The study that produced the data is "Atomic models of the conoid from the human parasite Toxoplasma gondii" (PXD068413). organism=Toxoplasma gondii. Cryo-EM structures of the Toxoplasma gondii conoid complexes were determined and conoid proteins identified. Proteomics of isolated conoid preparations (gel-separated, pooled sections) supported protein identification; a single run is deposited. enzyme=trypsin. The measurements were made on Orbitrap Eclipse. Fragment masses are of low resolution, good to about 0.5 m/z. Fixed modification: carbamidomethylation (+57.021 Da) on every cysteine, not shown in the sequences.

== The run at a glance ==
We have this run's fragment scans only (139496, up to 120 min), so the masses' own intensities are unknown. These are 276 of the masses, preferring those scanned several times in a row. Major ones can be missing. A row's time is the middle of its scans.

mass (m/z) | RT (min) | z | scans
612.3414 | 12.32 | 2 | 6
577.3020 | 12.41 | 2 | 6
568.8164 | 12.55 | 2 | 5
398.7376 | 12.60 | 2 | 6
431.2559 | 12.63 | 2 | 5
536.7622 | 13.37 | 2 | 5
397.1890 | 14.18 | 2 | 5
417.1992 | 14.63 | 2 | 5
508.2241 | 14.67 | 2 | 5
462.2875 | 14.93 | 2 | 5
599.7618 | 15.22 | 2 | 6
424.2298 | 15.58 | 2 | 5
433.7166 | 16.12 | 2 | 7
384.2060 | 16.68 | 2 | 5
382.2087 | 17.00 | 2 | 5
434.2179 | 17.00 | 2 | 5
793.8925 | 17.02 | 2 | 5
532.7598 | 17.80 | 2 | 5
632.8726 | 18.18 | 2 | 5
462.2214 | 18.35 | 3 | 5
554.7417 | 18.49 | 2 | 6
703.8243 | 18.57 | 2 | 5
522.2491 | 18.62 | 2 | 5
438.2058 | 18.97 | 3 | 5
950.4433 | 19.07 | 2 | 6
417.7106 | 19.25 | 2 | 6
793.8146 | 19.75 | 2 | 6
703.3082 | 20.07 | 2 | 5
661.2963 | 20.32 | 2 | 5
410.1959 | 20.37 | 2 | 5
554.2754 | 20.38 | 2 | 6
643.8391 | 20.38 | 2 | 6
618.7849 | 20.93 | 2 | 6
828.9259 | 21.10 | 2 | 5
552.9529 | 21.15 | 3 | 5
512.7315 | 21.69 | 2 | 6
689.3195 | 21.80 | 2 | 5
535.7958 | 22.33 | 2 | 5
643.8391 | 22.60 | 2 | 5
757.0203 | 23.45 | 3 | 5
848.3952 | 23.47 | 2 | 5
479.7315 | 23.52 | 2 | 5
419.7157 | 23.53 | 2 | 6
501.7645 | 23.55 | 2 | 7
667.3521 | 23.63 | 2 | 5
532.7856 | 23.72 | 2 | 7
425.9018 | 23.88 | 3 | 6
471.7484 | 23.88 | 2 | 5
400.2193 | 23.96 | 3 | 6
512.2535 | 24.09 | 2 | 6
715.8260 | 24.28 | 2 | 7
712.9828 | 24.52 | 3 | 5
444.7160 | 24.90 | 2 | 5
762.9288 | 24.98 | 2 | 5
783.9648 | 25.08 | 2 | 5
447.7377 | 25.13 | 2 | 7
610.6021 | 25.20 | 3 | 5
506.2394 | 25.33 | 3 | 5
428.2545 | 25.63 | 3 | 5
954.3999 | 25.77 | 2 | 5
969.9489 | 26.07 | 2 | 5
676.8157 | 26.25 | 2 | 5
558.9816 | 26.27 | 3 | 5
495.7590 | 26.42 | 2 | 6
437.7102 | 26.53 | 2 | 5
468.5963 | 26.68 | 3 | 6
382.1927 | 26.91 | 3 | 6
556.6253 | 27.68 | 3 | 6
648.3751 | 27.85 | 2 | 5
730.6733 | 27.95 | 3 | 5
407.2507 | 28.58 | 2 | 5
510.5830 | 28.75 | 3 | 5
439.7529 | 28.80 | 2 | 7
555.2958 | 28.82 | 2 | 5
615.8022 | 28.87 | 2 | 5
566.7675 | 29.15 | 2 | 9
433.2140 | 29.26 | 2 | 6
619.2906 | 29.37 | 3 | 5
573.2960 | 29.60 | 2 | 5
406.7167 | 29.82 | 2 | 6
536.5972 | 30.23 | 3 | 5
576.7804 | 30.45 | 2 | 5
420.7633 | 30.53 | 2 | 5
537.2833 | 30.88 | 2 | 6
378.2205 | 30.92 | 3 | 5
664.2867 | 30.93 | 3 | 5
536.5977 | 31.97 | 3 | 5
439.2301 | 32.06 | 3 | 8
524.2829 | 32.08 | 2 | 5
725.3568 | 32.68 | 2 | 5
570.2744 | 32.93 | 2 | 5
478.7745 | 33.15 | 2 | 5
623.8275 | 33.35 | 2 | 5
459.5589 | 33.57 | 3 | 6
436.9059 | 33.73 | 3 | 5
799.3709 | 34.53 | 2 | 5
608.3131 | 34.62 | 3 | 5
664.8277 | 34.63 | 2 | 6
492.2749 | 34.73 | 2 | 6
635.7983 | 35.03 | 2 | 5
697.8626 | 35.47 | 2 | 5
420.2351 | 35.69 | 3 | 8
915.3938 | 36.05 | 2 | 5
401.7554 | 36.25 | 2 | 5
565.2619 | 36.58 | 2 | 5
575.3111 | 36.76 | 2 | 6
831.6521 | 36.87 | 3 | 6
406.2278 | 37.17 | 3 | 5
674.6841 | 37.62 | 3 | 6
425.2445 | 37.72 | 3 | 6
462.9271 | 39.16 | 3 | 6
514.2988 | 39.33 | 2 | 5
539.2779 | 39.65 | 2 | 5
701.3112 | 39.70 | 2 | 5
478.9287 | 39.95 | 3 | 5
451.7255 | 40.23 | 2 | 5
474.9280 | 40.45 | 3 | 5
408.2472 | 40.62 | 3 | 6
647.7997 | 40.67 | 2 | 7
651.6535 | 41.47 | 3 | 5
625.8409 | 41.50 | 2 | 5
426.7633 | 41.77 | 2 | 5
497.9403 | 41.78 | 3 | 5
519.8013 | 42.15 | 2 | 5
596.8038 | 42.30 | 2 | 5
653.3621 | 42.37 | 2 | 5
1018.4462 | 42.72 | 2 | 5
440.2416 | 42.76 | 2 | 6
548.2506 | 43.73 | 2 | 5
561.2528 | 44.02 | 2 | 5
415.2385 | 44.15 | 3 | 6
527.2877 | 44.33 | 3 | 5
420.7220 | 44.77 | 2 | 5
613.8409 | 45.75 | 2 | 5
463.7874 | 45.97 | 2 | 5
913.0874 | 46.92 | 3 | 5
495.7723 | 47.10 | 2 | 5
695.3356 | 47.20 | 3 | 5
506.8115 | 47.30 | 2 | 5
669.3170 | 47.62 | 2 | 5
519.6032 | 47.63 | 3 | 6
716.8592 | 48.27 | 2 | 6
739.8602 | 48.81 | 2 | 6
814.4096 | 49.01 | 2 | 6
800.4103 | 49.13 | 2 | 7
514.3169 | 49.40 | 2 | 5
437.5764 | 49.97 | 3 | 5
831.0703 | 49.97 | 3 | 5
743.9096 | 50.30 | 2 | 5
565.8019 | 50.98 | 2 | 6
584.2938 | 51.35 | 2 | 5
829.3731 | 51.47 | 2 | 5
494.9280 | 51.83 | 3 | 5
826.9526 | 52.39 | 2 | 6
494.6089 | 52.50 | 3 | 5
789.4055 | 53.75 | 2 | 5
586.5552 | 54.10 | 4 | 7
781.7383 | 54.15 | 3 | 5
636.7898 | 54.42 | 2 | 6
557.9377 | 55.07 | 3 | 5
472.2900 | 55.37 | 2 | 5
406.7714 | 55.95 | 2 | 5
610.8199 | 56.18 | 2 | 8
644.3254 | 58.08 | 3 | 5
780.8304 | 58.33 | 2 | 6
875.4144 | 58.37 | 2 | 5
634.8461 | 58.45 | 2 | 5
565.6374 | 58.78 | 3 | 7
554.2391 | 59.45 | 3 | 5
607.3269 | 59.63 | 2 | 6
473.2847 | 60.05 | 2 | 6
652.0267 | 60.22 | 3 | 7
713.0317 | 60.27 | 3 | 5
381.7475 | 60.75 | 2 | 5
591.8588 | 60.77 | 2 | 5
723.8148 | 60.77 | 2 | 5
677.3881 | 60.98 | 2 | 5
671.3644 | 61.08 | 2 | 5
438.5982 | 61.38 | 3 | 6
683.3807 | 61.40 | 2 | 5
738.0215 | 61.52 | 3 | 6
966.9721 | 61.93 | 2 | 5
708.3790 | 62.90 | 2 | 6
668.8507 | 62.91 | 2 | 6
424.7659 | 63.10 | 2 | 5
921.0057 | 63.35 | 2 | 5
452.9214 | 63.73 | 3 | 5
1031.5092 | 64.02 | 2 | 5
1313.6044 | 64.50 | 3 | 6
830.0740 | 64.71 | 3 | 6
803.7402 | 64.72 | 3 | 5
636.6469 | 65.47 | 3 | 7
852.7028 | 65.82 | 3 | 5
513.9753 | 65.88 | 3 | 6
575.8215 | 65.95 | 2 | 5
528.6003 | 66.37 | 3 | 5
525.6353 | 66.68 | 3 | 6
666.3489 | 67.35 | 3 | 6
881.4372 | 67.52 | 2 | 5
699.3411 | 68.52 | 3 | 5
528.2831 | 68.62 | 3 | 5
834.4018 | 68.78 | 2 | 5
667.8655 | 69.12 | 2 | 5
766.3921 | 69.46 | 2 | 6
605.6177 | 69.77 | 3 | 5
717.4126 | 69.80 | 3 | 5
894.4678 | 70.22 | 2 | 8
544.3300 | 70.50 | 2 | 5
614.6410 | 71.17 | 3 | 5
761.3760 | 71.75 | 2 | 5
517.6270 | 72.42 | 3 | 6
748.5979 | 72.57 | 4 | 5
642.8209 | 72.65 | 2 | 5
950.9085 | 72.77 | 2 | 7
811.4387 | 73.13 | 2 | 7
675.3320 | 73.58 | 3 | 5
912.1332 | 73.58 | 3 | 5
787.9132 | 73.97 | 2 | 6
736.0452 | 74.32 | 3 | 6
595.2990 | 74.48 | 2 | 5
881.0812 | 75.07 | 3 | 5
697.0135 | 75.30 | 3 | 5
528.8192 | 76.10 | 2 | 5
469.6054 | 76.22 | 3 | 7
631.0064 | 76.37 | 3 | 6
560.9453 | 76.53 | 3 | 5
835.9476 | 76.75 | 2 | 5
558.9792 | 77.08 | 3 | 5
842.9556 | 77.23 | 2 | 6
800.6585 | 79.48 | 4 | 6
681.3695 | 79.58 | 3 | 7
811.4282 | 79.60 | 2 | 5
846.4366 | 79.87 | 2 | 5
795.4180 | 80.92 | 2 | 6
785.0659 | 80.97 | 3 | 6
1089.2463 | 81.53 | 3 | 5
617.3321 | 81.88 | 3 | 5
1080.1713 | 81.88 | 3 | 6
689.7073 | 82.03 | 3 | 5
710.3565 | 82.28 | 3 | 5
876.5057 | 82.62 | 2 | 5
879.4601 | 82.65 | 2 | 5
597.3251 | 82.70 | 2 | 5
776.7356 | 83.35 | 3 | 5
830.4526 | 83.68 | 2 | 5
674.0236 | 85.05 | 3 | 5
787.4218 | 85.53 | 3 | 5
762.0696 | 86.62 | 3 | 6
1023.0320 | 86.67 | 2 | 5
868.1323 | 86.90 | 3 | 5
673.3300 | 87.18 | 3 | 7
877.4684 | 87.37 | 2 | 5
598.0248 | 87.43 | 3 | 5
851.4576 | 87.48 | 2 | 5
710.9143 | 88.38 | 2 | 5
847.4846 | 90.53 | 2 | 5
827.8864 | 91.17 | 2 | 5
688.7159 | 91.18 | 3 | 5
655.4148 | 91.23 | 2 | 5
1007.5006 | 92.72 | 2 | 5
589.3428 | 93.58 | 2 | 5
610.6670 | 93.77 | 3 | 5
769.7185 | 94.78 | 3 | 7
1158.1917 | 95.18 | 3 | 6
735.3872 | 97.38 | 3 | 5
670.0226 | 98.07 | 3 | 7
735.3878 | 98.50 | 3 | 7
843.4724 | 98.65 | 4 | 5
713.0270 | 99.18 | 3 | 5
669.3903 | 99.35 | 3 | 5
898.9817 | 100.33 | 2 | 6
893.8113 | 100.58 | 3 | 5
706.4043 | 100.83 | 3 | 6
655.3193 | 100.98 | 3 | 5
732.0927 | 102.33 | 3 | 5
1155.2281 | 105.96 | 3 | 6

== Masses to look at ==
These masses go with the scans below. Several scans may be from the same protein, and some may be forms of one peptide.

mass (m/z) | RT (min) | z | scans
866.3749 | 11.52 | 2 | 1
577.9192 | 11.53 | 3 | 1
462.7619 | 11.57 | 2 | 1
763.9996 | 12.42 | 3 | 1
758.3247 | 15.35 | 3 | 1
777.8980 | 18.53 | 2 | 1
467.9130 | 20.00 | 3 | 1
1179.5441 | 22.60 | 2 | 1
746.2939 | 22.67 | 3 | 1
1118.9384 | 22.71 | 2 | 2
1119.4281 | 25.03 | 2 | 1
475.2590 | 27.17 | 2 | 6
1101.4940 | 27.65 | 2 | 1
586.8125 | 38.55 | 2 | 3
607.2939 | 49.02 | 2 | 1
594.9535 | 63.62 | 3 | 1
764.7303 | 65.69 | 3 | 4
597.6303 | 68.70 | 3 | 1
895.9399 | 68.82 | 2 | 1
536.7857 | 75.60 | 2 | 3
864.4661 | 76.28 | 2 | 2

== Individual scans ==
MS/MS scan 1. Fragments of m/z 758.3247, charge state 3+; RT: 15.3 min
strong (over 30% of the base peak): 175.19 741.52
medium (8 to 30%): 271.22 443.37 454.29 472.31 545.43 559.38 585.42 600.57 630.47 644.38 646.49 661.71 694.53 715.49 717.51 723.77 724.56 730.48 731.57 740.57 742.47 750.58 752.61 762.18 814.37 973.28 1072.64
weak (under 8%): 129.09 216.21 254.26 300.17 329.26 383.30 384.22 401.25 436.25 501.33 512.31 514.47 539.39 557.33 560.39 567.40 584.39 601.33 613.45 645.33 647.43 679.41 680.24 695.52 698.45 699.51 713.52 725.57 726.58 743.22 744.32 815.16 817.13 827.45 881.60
Ion assignments:
175.19	y(1) +R
329.26	y(3) +PG
559.38	y(5) +TE
646.49	y(6) +S
723.77	y(13)++
817.13	y(15)++ +GE
881.60	y(16)++ +E
512.31	b(4)
698.45	b(6) +EG
827.45	b(7) +E
600.57	b(10)++ +SRE
713.52	b(12)++ +PE
814.37	b(14)++ +SD
973.28	b(17)++ +STE
744.32	y(7)-NH3
1072.64	y(19)-H2O++
752.61	p-H2O+++
560.39	y(5) M+1
Shortlist:
- (-17.03)-QREDEGESREPESDSTEPGR | 99%
Source protein: Micronemal protein 6 (MIC6, Q9XYH7)

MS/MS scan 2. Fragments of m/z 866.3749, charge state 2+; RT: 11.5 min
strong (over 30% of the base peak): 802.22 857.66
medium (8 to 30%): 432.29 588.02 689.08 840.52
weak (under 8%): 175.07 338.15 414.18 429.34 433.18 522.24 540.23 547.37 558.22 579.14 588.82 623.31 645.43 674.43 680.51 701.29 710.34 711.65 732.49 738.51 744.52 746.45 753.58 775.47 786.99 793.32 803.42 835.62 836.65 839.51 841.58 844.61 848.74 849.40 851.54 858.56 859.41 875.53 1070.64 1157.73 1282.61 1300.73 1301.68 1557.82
Ion assignments:
175.07	y(1) +R
432.29	y(3) +QE
547.37	y(4) +D
429.34	y(7)++ +PGR
588.02	y(10)++ +STE
689.08	y(12)++ +SD
753.58	y(13)++ +E
802.22	y(14)++ +P
746.45	b(7)
875.53	b(8) +E
1300.73	b(12)
1557.82	b(14) +QE
839.51	y(7)-H2O
840.52	y(7)-NH3
540.23	b(5)-H2O
433.18	y(3) M+1
841.58	y(7)-NH3 M+1
1301.68	b(12) M+1
Shortlist:
- EPESDSTEPGRDQER | 99%
Source protein: Micronemal protein 6 (MIC6, Q9XYH7)

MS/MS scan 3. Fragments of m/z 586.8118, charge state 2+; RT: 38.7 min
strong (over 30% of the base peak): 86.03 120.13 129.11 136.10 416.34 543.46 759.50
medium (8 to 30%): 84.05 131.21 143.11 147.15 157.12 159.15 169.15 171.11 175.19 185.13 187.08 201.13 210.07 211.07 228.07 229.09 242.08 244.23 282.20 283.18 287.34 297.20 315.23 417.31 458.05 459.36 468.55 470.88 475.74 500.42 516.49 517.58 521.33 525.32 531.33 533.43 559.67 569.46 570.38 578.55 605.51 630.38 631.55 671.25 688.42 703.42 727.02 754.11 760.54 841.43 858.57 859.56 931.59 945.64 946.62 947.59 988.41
Ion assignments: none
Shortlist: unknown

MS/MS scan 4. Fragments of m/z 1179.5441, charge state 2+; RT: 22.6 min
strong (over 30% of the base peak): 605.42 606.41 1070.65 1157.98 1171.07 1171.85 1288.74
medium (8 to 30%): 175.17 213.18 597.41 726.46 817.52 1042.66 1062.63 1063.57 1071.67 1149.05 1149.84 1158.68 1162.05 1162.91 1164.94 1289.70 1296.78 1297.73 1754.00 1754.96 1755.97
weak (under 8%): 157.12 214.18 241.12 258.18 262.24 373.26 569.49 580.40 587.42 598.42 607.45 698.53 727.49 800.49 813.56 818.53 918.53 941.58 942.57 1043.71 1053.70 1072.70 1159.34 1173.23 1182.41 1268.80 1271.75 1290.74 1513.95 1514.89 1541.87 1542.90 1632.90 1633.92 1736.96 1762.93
Ion assignments:
175.17	y(1) +R
262.24	y(2) +S
605.42	y(5) +SQQ
817.52	y(7) +PD
918.53	y(8) +T
1062.63	y(10) +GS
1288.74	y(12) +PE
1632.90	y(15) +SQE
258.18	b(2) +RT
597.41	b(5) +PLE
726.46	b(6) +E
813.56	b(7) +S
941.58	b(8) +Q
1070.65	b(9) +E
1296.78	b(11) +PE
1541.87	b(14) +GST
1754.00	b(16) +PD
373.26	y(3)-NH3
800.49	y(7)-NH3
1271.75	y(12)-NH3
241.12	b(2)-NH3
580.40	b(5)-NH3
1053.70	b(9)-NH3
1736.96	b(16)-NH3
569.49	a(5)
698.53	a(6)
1042.66	a(9)
1268.80	a(11)
598.42	b(5) M+1
606.41	y(5) M+1
727.49	b(6) M+1
818.53	y(7) M+1
942.57	b(8) M+1
1063.57	y(10) M+1
1071.67	b(9) M+1
1289.70	y(12) M+1
1297.73	b(11) M+1
1542.90	b(14) M+1
1633.92	y(15) M+1
1754.96	b(16) M+1
Shortlist:
- RTPLEESQEPEGSTPDSQQSR | 99%
Source protein: Micronemal protein 6 (MIC6, Q9XYH7)

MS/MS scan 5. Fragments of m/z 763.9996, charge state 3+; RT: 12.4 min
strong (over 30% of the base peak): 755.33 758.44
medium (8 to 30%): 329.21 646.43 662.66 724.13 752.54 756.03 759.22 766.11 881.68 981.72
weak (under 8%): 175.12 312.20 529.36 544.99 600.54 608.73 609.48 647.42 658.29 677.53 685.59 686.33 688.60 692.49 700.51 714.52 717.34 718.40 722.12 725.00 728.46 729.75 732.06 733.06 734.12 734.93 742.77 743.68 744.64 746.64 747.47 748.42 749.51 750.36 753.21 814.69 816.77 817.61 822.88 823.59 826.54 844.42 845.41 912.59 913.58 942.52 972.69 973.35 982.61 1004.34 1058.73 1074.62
Relative to scan 1, this peptide measures about 17.02 Da heavier. The peaks in common include that scan's y(1), y(3), y(6), y(13)++ and y(16)++. Moved by the same mass, divided by the ion's charge: that scan's b(4) to 529.36, b(7) to 844.42, b(14)++ to 822.88, b(17)++ to 981.72.
Ion assignments:
175.12	y(1) +R
329.21	y(3) +PG
646.43	y(6) +STE
1074.62	y(10)
724.13	y(13)++ +SRE
881.68	y(16)++ +EGE
529.36	b(4)
658.29	b(5) +E
844.42	b(7) +GE
822.88	b(14)++
981.72	b(17)++ +STE
758.44	p-H2O+++
647.42	y(6) M+1
Shortlist:
- QREDEGESREPESDSTEPGR | 90%
Source protein: Micronemal protein 6 (MIC6, Q9XYH7)

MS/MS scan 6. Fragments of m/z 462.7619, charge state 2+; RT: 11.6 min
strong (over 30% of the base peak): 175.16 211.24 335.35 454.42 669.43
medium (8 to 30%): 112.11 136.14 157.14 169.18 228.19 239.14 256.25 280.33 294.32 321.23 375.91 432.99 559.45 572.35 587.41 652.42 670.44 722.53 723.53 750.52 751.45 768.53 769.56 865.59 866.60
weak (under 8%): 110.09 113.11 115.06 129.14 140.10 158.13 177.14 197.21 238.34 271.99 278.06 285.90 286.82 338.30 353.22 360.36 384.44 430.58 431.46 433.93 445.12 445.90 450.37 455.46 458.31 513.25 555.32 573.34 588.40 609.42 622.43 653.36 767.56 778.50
Ion assignments:
175.16	y(1) +R
338.30	y(2) +Y
572.35	y(4) +PH
286.82	y(4)++
669.43	y(5) +P
768.53	y(6) +V
256.25	b(2) +RV
353.22	b(3) +P
450.37	b(4) +P
587.41	b(5) +H
294.32	b(5)++
750.52	b(6) +Y
157.14	y(1)-H2O
321.23	y(2)-NH3
458.31	y(3)-NH3
555.32	y(4)-NH3
652.42	y(5)-NH3
238.34	b(2)-H2O
239.14	b(2)-NH3
129.14	a(1)
228.19	a(2)
559.45	a(5)
335.35	y(5)++ or b(3)-H2O
110.09	imm. H
136.14	imm. Y
573.34	y(4) M+1
588.40	b(5) M+1
653.36	y(5)-NH3 M+1
670.44	y(5) M+1
769.56	y(6) M+1
Shortlist:
- RVPPHYR | 99%
Source protein: Micronemal protein 6 (MIC6, Q9XYH7)

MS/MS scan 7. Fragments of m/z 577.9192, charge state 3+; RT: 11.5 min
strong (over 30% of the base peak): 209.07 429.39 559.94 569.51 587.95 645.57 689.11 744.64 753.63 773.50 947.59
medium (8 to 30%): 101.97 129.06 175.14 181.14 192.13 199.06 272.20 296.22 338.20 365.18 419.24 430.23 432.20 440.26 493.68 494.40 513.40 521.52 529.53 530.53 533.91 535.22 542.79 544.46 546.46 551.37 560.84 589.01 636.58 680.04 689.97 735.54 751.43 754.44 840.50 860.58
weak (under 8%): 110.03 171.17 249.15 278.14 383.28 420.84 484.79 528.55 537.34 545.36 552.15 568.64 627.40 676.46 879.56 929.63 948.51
Same neutral mass as scan 2, in a different charge state and at about the same time. Recurring here: that scan's y(1), y(3), y(7)++, y(10)++, y(12)++ and y(13)++.
Ion assignments:
175.14	y(1) +R
432.20	y(3) +QE
429.39	y(7)++
493.68	y(8)++ +E
544.46	y(9)++ +T
587.95	y(10)++ +S
645.57	y(11)++ +D
689.11	y(12)++ +S
753.63	y(13)++ +E
484.79	y(8)-H2O++
209.07	b(2)-H2O
338.20	b(3)-H2O
101.97	a(1)
199.06	a(2)
535.22	y(14)+++ or y(9)-H2O++
Shortlist:
- EPESDSTEPGRDQER | 99%
Source protein: Micronemal protein 6 (MIC6, Q9XYH7)

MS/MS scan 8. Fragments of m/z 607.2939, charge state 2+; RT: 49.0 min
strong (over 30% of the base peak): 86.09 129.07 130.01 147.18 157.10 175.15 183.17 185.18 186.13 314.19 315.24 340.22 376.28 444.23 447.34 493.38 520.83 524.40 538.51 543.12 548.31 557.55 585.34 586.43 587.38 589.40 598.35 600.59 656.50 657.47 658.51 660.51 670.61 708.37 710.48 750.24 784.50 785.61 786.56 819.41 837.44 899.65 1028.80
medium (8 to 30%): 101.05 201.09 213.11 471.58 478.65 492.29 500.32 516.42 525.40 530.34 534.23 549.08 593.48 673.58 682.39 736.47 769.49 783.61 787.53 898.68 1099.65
Ion assignments:
175.15	y(1) +R
557.55	y(5)
785.61	y(7) +VE
899.65	y(8) +N
1028.80	y(9) +E
657.47	b(6)
710.48	b(7)-H2O
598.35	p-H2O++
Shortlist:
- QGENVEADVPR | 40%
Source protein: Uncharacterized protein (TGRH88_023840, A0A7J6K9P3), if the peptide is right

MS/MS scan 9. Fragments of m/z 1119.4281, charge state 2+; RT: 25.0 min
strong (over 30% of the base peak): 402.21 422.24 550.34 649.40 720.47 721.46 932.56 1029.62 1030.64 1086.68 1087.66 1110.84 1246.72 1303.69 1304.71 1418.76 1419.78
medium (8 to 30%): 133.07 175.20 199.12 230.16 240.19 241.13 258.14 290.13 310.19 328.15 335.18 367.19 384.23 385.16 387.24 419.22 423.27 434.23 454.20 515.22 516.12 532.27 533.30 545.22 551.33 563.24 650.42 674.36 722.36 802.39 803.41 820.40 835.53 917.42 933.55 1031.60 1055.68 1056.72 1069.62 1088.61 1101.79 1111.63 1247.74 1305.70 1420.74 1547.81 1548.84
Ion assignments:
175.20	y(1) +R
335.18	y(2) +C
422.24	y(3) +S
550.34	y(4) +Q
649.40	y(5) +V
720.47	y(6) +A
835.53	y(7) +D
932.56	y(8) +P
1029.62	y(9) +P
1086.68	y(10) +G
1246.72	y(11) +C
1303.69	y(12) +G
1418.76	y(13) +N(+0.98)
1547.81	y(14) +E
1055.68	y(19)++
258.14	b(2) +QE
402.21	b(4) +SG
820.40	b(7) +CEE
532.27	y(4)-H2O
533.30	y(4)-NH3
1069.62	y(10)-NH3
240.19	b(2)-H2O
241.13	b(2)-NH3
328.15	b(3)-NH3
384.23	b(4)-H2O
385.16	b(4)-NH3
545.22	b(5)-NH3
674.36	b(6)-NH3
802.39	b(7)-H2O
803.41	b(7)-NH3
917.42	b(8)-H2O
230.16	a(2)
1110.84	p-H2O++
423.27	y(3) M+1
551.33	y(4) M+1
650.42	y(5) M+1
721.46	y(6) M+1
933.55	y(8) M+1
1030.64	y(9) M+1
1087.66	y(10) M+1
1247.74	y(11) M+1
1304.71	y(12) M+1
1419.78	y(13) M+1
1548.84	y(14) M+1
Shortlist:
- QESGCEEN(+0.98)GCGPPDAVQSCR | 98%
Source protein: Micronemal protein 6 (MIC6, Q9XYH7)

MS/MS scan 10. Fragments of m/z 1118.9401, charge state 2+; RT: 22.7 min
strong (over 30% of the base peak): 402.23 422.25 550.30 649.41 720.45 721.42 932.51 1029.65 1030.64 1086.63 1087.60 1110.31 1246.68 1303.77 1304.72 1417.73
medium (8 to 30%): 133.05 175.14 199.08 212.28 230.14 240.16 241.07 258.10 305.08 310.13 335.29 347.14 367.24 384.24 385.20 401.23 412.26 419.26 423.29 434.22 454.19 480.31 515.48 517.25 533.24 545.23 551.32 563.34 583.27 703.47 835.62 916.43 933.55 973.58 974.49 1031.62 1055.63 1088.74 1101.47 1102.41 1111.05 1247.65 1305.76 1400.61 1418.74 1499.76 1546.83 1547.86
Compared with scan 9, the neutral mass is about 0.98 Da lighter. The peaks in common include scan 9's y(5), y(6), y(7), y(8), y(9), y(10), y(11) and y(12).
Ion assignments:
175.14	y(1) +R
335.29	y(2) +C
422.25	y(3) +S
550.30	y(4) +Q
649.41	y(5) +V
720.45	y(6) +A
835.62	y(7) +D
932.51	y(8) +P
1029.65	y(9) +P
1086.63	y(10) +G
1246.68	y(11) +C
1303.77	y(12) +G
1417.73	y(13) +N
1546.83	y(14) +E
258.10	b(2) +QE
402.23	b(4) +SG
533.24	y(4)-NH3
703.47	y(6)-NH3
240.16	b(2)-H2O
384.24	b(4)-H2O
385.20	b(4)-NH3
545.23	b(5)-NH3
916.43	b(8)-H2O
974.49	b(9)-NH3
230.14	a(2)
1110.31	p-H2O++
423.29	y(3) M+1
551.32	y(4) M+1
721.42	y(6) M+1
933.55	y(8) M+1
1030.64	y(9) M+1
1087.60	y(10) M+1
1247.65	y(11) M+1
1304.72	y(12) M+1
1418.74	y(13) M+1
1547.86	y(14) M+1
Shortlist:
- QESGCEENGCGPPDAVQSCR | 99%
Source protein: Micronemal protein 6 (MIC6, Q9XYH7)

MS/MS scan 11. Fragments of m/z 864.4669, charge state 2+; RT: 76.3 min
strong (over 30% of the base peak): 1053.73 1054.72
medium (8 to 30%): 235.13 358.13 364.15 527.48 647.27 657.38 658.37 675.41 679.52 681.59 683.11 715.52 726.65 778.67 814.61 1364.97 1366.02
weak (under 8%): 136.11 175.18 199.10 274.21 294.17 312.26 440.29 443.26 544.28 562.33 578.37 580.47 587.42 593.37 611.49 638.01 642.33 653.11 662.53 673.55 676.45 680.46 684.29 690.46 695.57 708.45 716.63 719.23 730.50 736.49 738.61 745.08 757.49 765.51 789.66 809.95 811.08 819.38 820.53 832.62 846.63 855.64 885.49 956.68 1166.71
Ion assignments:
587.42	y(5)
757.49	y(7) +GL
814.61	y(8) +G
956.68	y(10) +AA
1053.73	y(11) +P
527.48	y(11)++
1166.71	y(12) +L
1364.97	y(14) +PT
683.11	y(14)++
235.13	b(2) +SM(+15.99)
364.15	b(3) +E
562.33	b(5) +PT
675.41	b(6) +L
443.26	b(4)-H2O
544.28	b(5)-H2O
657.38	b(6)-H2O
647.27	a(6)
855.64	p-H2O++
658.37	b(6)-H2O M+1
676.45	b(6) M+1
1054.72	y(11) M+1
1366.02	y(14) M+1
Shortlist:
- SM(+15.99)EPTLPAAGGLLVVEK | 99%
Source protein: Signal peptidase I protein (TGME49_268910, A0A125YN64)

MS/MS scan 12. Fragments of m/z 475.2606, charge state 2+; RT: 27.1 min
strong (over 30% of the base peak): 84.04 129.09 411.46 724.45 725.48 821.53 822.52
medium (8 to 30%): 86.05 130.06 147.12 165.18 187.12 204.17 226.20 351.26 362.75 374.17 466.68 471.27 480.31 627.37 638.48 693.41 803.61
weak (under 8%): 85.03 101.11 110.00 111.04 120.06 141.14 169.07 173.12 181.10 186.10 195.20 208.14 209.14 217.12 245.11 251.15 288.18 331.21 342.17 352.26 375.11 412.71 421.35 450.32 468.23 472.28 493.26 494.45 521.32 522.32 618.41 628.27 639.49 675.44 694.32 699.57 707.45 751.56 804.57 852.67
Ion assignments:
147.12	y(1) +K
204.17	y(2) +G
351.26	y(3) +F
480.31	y(4) +E
627.37	y(5) +F
724.45	y(6) +P
362.75	y(6)++
821.53	y(7) +P
411.46	y(7)++
226.20	b(2) +KP
129.09	y(1)-H2O
186.10	y(2)-H2O
187.12	y(2)-NH3
707.45	y(6)-NH3
208.14	b(2)-H2O
101.11	a(1)
120.06	imm. F
352.26	y(3) M+1
628.27	y(5) M+1
725.48	y(6) M+1
822.52	y(7) M+1
Shortlist:
- KPPFEFGK | 99%
Source protein: Micronemal protein 6 (MIC6, Q9XYH7)

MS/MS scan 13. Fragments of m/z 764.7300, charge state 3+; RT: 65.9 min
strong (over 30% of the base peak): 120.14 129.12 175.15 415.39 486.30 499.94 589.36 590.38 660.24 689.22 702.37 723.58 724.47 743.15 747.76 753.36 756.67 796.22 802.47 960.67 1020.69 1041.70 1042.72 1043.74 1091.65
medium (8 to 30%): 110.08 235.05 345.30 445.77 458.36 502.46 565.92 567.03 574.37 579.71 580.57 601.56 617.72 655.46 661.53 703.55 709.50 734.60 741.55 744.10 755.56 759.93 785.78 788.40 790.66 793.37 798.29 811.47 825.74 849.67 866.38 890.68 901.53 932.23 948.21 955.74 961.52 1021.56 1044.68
Ion assignments: none
Shortlist: unassigned

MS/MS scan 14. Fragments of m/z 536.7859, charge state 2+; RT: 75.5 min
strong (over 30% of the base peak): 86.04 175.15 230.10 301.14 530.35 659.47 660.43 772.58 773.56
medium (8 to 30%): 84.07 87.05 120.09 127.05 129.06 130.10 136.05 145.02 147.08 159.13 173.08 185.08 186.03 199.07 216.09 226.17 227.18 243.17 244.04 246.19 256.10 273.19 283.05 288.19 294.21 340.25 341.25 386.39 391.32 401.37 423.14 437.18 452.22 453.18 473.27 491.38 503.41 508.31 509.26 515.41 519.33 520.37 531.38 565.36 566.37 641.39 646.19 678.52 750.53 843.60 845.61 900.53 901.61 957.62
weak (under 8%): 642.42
Ion assignments:
173.08	y(2) +GP
772.58	y(8)
843.60	y(9) +A
230.10	b(2) +QT
900.53	b(9)
957.62	b(10) +G
283.05	b(3)-H2O
273.19	a(3)
301.14	y(3) or b(3)
773.56	y(8) M+1
Shortlist:
- QTASVVGEKGP | 60%
Source protein: Uncharacterized protein (TGRH88_023840, A0A7J6K9P3), if the peptide is right

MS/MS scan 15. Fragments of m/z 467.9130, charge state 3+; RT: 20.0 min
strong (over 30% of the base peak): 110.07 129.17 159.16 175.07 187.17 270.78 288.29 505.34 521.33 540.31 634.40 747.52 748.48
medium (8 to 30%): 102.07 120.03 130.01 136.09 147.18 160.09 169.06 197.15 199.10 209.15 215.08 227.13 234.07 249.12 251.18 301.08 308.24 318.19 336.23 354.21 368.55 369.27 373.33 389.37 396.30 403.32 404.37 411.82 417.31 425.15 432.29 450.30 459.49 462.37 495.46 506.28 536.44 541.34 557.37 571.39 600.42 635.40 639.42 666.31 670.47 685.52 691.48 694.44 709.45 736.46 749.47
Ion assignments:
175.07	y(1) +R
288.29	y(2) +L
403.32	y(3) +D
540.31	y(4) +H
270.78	y(4)++
639.42	y(5) +V
736.46	y(6) +P
354.21	b(3) +ESH
666.31	b(7)
199.10	b(2)-H2O
102.07	a(1)
110.07	imm. H
541.34	y(4) M+1
Shortlist:
- ESHLGAAPVHDLR | 99%
Source protein: Transmembrane protein (TGME49_294050, A0A125YPH7)

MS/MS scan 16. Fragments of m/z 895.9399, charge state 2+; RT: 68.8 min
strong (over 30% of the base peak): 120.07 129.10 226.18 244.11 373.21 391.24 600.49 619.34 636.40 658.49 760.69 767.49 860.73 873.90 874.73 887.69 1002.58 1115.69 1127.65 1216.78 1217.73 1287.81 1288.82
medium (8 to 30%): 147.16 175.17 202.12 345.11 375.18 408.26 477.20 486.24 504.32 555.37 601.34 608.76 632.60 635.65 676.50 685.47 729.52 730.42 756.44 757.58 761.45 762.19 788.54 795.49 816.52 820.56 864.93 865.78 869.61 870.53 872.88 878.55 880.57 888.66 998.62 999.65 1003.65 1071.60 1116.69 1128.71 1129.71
Ion assignments:
147.16	y(1) +K
408.26	y(3) +TC
658.49	y(5) +HI
729.52	y(6) +A
816.52	y(7) +S
1002.58	y(9) +DA
1115.69	y(10) +I
1216.78	y(11) +T
1287.81	y(12) +A
244.11	b(2) +EN
391.24	b(3) +F
504.32	b(4) +I
676.50	b(6) +AT
226.18	b(2)-H2O
373.21	b(3)-H2O
120.07	imm. F
1003.65	y(9) M+1
1217.73	y(11) M+1
1288.82	y(12) M+1
Shortlist:
- ENFIATIDASAHITCK | 99%
Source protein: Micronemal protein 6 (MIC6, Q9XYH7)

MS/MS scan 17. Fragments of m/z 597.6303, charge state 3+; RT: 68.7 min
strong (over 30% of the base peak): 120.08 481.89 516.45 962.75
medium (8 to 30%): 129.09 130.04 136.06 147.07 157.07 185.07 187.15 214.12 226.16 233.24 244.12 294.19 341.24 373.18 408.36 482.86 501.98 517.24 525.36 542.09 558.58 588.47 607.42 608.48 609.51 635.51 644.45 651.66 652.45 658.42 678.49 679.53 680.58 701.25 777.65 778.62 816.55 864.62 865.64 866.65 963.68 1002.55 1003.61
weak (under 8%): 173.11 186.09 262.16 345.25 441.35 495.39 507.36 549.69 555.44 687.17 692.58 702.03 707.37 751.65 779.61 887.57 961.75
Same neutral mass as scan 16, at another charge and at about the same time. The peaks in common include that scan's b(2), y(1), y(3), y(5), y(7) and y(9).
Ion assignments:
147.07	y(1) +K
408.36	y(3) +TC
658.42	y(5) +HI
816.55	y(7) +SA
887.57	y(8) +A
1002.55	y(9) +D
501.98	y(9)++
644.45	y(12)++ +ATI
701.25	y(13)++ +I
244.12	b(2) +EN
129.09	y(1)-H2O
226.16	b(2)-H2O
373.18	b(3)-H2O
558.58	y(10)++ or b(11)-H2O++
120.08	imm. F
1003.61	y(9) M+1
Shortlist:
- ENFIATIDASAHITCK | 99%
Source protein: Micronemal protein 6 (MIC6, Q9XYH7)

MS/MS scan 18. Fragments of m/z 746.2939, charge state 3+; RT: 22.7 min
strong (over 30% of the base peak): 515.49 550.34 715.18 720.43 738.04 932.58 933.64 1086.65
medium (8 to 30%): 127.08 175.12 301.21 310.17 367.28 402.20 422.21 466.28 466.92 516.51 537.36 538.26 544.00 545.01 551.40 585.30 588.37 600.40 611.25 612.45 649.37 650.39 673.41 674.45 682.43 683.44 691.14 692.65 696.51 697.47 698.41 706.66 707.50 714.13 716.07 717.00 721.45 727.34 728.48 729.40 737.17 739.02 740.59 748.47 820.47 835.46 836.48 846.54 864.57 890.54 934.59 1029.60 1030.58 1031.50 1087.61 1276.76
The same neutral mass as scan 10, at another charge and at about the same time. Shared peaks include scan 10's y(3), y(4), y(5), y(6), y(7), y(8), y(9) and y(10).
Ion assignments:
175.12	y(1) +R
422.21	y(3) +SC
550.34	y(4) +Q
649.37	y(5) +V
720.43	y(6) +A
835.46	y(7) +D
932.58	y(8) +P
466.92	y(8)++
1029.60	y(9) +P
515.49	y(9)++
1086.65	y(10) +G
544.00	y(10)++
402.20	b(4)
691.14	b(6) +CE
820.47	b(7) +E
673.41	b(6)-H2O
740.59	p-H2O+++
551.40	y(4) M+1
650.39	y(5) M+1
721.45	y(6) M+1
933.64	y(8) M+1
1030.58	y(9) M+1
1087.61	y(10) M+1
Shortlist:
- QESGCEENGCGPPDAVQSCR | 99%
Source protein: Micronemal protein 6 (MIC6, Q9XYH7)

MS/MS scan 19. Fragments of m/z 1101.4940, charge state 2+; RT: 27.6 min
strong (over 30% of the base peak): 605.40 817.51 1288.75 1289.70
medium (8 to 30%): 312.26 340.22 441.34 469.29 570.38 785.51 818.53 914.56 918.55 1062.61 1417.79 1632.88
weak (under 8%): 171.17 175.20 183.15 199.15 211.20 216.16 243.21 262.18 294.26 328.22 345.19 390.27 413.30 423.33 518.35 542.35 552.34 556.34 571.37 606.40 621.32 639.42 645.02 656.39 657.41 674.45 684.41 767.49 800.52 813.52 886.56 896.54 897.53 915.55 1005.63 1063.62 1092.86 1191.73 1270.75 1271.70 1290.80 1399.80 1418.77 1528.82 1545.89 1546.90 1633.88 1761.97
Relative to scan 4, the neutral mass is about 156.10 Da lighter. Shared peaks include that scan's y(1), y(2), y(5), y(7), y(8), y(10), y(12) and y(15). Moved by the same mass: scan 4's b(5) to 441.34 (b(4) here), b(6) to 570.38 (b(5) here), b(7) to 657.41 (b(6) here), b(8) to 785.51 (b(7) here), b(9) to 914.56 (b(8) here).
Ion assignments:
175.20	y(1) +R
262.18	y(2) +S
390.27	y(3) +Q
518.35	y(4) +Q
605.40	y(5) +S
817.51	y(7) +PD
918.55	y(8) +T
1005.63	y(9) +S
1062.61	y(10) +G
1191.73	y(11) +E
1288.75	y(12) +P
645.02	y(12)++
1417.79	y(13) +E
1545.89	y(14) +Q
1632.88	y(15) +S
1761.97	y(16) +E
199.15	b(2) +TP
312.26	b(3) +L
441.34	b(4) +E
570.38	b(5) +E
657.41	b(6) +S
785.51	b(7) +Q
914.56	b(8) +E
800.52	y(7)-NH3
1270.75	y(12)-H2O
1399.80	y(13)-H2O
1528.82	y(14)-NH3
294.26	b(3)-H2O
423.33	b(4)-H2O
552.34	b(5)-H2O
639.42	b(6)-H2O
767.49	b(7)-H2O
896.54	b(8)-H2O
171.17	a(2)
413.30	a(4)
542.35	a(5)
886.56	a(8)
571.37	b(5) M+1
606.40	y(5) M+1
818.53	y(7) M+1
915.55	b(8) M+1
1063.62	y(10) M+1
1289.70	y(12) M+1
1418.77	y(13) M+1
1546.90	y(14) M+1
1633.88	y(15) M+1
Shortlist:
- TPLEESQEPEGSTPDSQQSR | 99%
Source protein: Micronemal protein 6 (MIC6, Q9XYH7)

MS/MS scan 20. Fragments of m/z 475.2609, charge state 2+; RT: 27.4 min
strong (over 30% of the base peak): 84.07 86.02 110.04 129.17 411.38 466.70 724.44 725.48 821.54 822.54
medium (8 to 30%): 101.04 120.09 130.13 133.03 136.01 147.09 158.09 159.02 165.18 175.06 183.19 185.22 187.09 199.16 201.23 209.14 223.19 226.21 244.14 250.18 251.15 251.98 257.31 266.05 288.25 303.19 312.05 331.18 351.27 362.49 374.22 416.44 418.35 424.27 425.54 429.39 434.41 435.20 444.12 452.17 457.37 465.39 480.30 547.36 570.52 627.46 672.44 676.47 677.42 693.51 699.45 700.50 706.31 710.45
Same precursor as scan 12 and at about the same time. Shared peaks include that scan's b(2), y(1), y(3), y(4), y(5), y(6), y(7) and y(7)++.
Ion assignments:
147.09	y(1) +K
351.27	y(3) +FG
480.30	y(4) +E
627.46	y(5) +F
724.44	y(6) +P
821.54	y(7) +P
411.38	y(7)++
226.21	b(2) +KP
129.17	y(1)-H2O
209.14	b(2)-NH3
466.70	p-H2O++
120.09	imm. F
725.48	y(6) M+1
822.54	y(7) M+1
Shortlist:
- KPPFEFGK | 99%
Source protein: Micronemal protein 6 (MIC6, Q9XYH7)

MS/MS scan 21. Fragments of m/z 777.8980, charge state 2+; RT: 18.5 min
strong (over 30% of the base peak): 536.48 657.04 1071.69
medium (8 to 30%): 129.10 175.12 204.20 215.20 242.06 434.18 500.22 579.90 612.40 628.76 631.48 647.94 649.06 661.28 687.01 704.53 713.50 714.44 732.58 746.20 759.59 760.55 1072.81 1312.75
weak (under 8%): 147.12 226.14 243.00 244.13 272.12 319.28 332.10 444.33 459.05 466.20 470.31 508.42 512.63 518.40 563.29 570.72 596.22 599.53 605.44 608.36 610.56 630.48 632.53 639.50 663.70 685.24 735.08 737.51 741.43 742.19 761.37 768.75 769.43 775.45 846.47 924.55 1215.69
Ion assignments:
175.12	y(1) +R
704.53	y(7)
775.45	y(8) +A
846.47	y(9) +A
1071.69	y(12) +PGA
536.48	y(12)++
579.90	y(13)++ +S
1215.69	y(14) +G
608.36	y(14)++
1312.75	y(15) +P
657.04	y(15)++
713.50	y(16)++ +L
630.48	y(6)-NH3
647.94	y(15)-H2O++
466.20	b(5)-H2O
563.29	b(6)-H2O
215.20	a(2)
610.56	a(7)
1072.81	y(12) M+1
Shortlist:
- ELPGSPGAAAGAESGKR | 99%
Source protein: Transmembrane protein (TGME49_294050, A0A125YPH7)

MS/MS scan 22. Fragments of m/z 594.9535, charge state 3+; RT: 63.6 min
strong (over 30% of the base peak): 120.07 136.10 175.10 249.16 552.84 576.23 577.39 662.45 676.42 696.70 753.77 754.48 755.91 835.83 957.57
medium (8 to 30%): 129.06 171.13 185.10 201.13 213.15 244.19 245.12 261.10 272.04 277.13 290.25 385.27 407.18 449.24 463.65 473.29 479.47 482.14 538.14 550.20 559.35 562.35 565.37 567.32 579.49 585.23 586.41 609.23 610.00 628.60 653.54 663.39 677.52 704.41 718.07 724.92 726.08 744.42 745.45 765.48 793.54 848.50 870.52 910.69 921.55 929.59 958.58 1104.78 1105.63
Ion assignments:
175.10	y(1) +R
579.49	y(4) +QFE
676.42	y(5) +P
870.52	y(7) +GH
957.57	y(8) +S
1104.78	y(9) +F
552.84	y(9)++
696.70	y(12)++ +SSL
753.77	y(13)++ +D
835.83	y(14)++ +Y
277.13	b(2) +LY
562.35	y(4)-NH3
249.16	a(2)
479.47	y(8)++ or b(4)
120.07	imm. F
136.10	imm. Y
677.52	y(5) M+1
958.58	y(8) M+1
1105.63	y(9) M+1
Shortlist:
- LYDSSLFSGHPQFER | 99%
Source protein: Signal peptidase I protein (TGME49_268910, A0A125YN64)

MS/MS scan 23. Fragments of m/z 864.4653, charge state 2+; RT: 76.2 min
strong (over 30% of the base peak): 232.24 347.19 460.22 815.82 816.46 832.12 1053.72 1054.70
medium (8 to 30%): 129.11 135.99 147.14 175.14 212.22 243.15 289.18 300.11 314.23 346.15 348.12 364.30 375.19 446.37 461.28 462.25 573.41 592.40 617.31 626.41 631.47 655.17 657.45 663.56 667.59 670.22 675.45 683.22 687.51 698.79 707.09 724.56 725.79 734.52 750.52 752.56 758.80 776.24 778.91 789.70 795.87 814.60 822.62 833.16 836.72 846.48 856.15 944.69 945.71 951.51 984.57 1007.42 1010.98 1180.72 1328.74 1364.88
The same precursor as scan 11 and at about the same time. Shared peaks include scan 11's b(3), b(6), y(8), y(11), y(14) and y(14)++.
Ion assignments:
147.14	y(1) +K
375.19	y(3) +VE
814.60	y(8)
1053.72	y(11) +PAA
1364.88	y(14) +PTL
683.22	y(14)++
364.30	b(3) +SM(+15.99)E
675.45	b(6) +PTL
129.11	y(1)-H2O
346.15	b(3)-H2O
657.45	b(6)-H2O
1054.70	y(11) M+1
Shortlist:
- SM(+15.99)EPTLPAAGGLLVVEK | 90%
Source protein: Signal peptidase I protein (TGME49_268910, A0A125YN64)

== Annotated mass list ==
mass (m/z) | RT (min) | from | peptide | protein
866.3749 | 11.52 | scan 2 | EPESDSTEPGRDQER | MIC6
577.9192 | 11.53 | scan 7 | EPESDSTEPGRDQER | MIC6
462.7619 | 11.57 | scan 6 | RVPPHYR | MIC6
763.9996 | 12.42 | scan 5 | QREDEGESREPESDSTEPGR | MIC6
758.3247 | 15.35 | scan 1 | (-17.03)-QREDEGESREPESDSTEPGR | MIC6
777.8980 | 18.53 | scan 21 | ELPGSPGAAAGAESGKR | Transmembrane protein (A0A125YPH7)
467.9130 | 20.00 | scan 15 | ESHLGAAPVHDLR | Transmembrane protein (A0A125YPH7)
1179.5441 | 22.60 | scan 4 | RTPLEESQEPEGSTPDSQQSR | MIC6
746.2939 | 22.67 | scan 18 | QESGCEENGCGPPDAVQSCR | MIC6
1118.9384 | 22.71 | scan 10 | QESGCEENGCGPPDAVQSCR | MIC6
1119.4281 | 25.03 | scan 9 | QESGCEEN(+0.98)GCGPPDAVQSCR | MIC6
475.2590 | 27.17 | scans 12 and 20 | KPPFEFGK | MIC6
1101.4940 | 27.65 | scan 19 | TPLEESQEPEGSTPDSQQSR | MIC6
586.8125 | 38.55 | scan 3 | no label | -
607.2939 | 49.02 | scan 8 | QGENVEADVPR (only a guess) | Uncharacterized protein (A0A7J6K9P3), if the peptide is right
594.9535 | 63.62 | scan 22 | LYDSSLFSGHPQFER | Signal peptidase I protein (A0A125YN64)
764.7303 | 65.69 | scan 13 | no label | -
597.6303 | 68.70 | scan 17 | ENFIATIDASAHITCK | MIC6
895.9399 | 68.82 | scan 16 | ENFIATIDASAHITCK | MIC6
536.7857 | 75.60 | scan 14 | QTASVVGEKGP (uncertain) | Uncharacterized protein (A0A7J6K9P3), if the peptide is right
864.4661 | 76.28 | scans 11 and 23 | SM(+15.99)EPTLPAAGGLLVVEK | Signal peptidase I protein (A0A125YN64)

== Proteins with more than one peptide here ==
- Scans 1, 2, 4, 5, 6, 7, 9, 10, 12, 16, 17, 18, 19 and 20: 8 peptides of Micronemal protein 6 (MIC6, Q9XYH7). These scans cover residues 144-163, 177-207 and 220-264 of its 349 residues.
- Scans 11, 22 and 23: 2 peptides of Signal peptidase I protein (TGME49_268910, A0A125YN64). These scans cover residues 74-90 and 95-109 of its 215 residues.
- Scans 15 and 21: 2 peptides of Transmembrane protein (TGME49_294050, A0A125YPH7). These scans cover residues 240-252 and 301-317 of its 574 residues.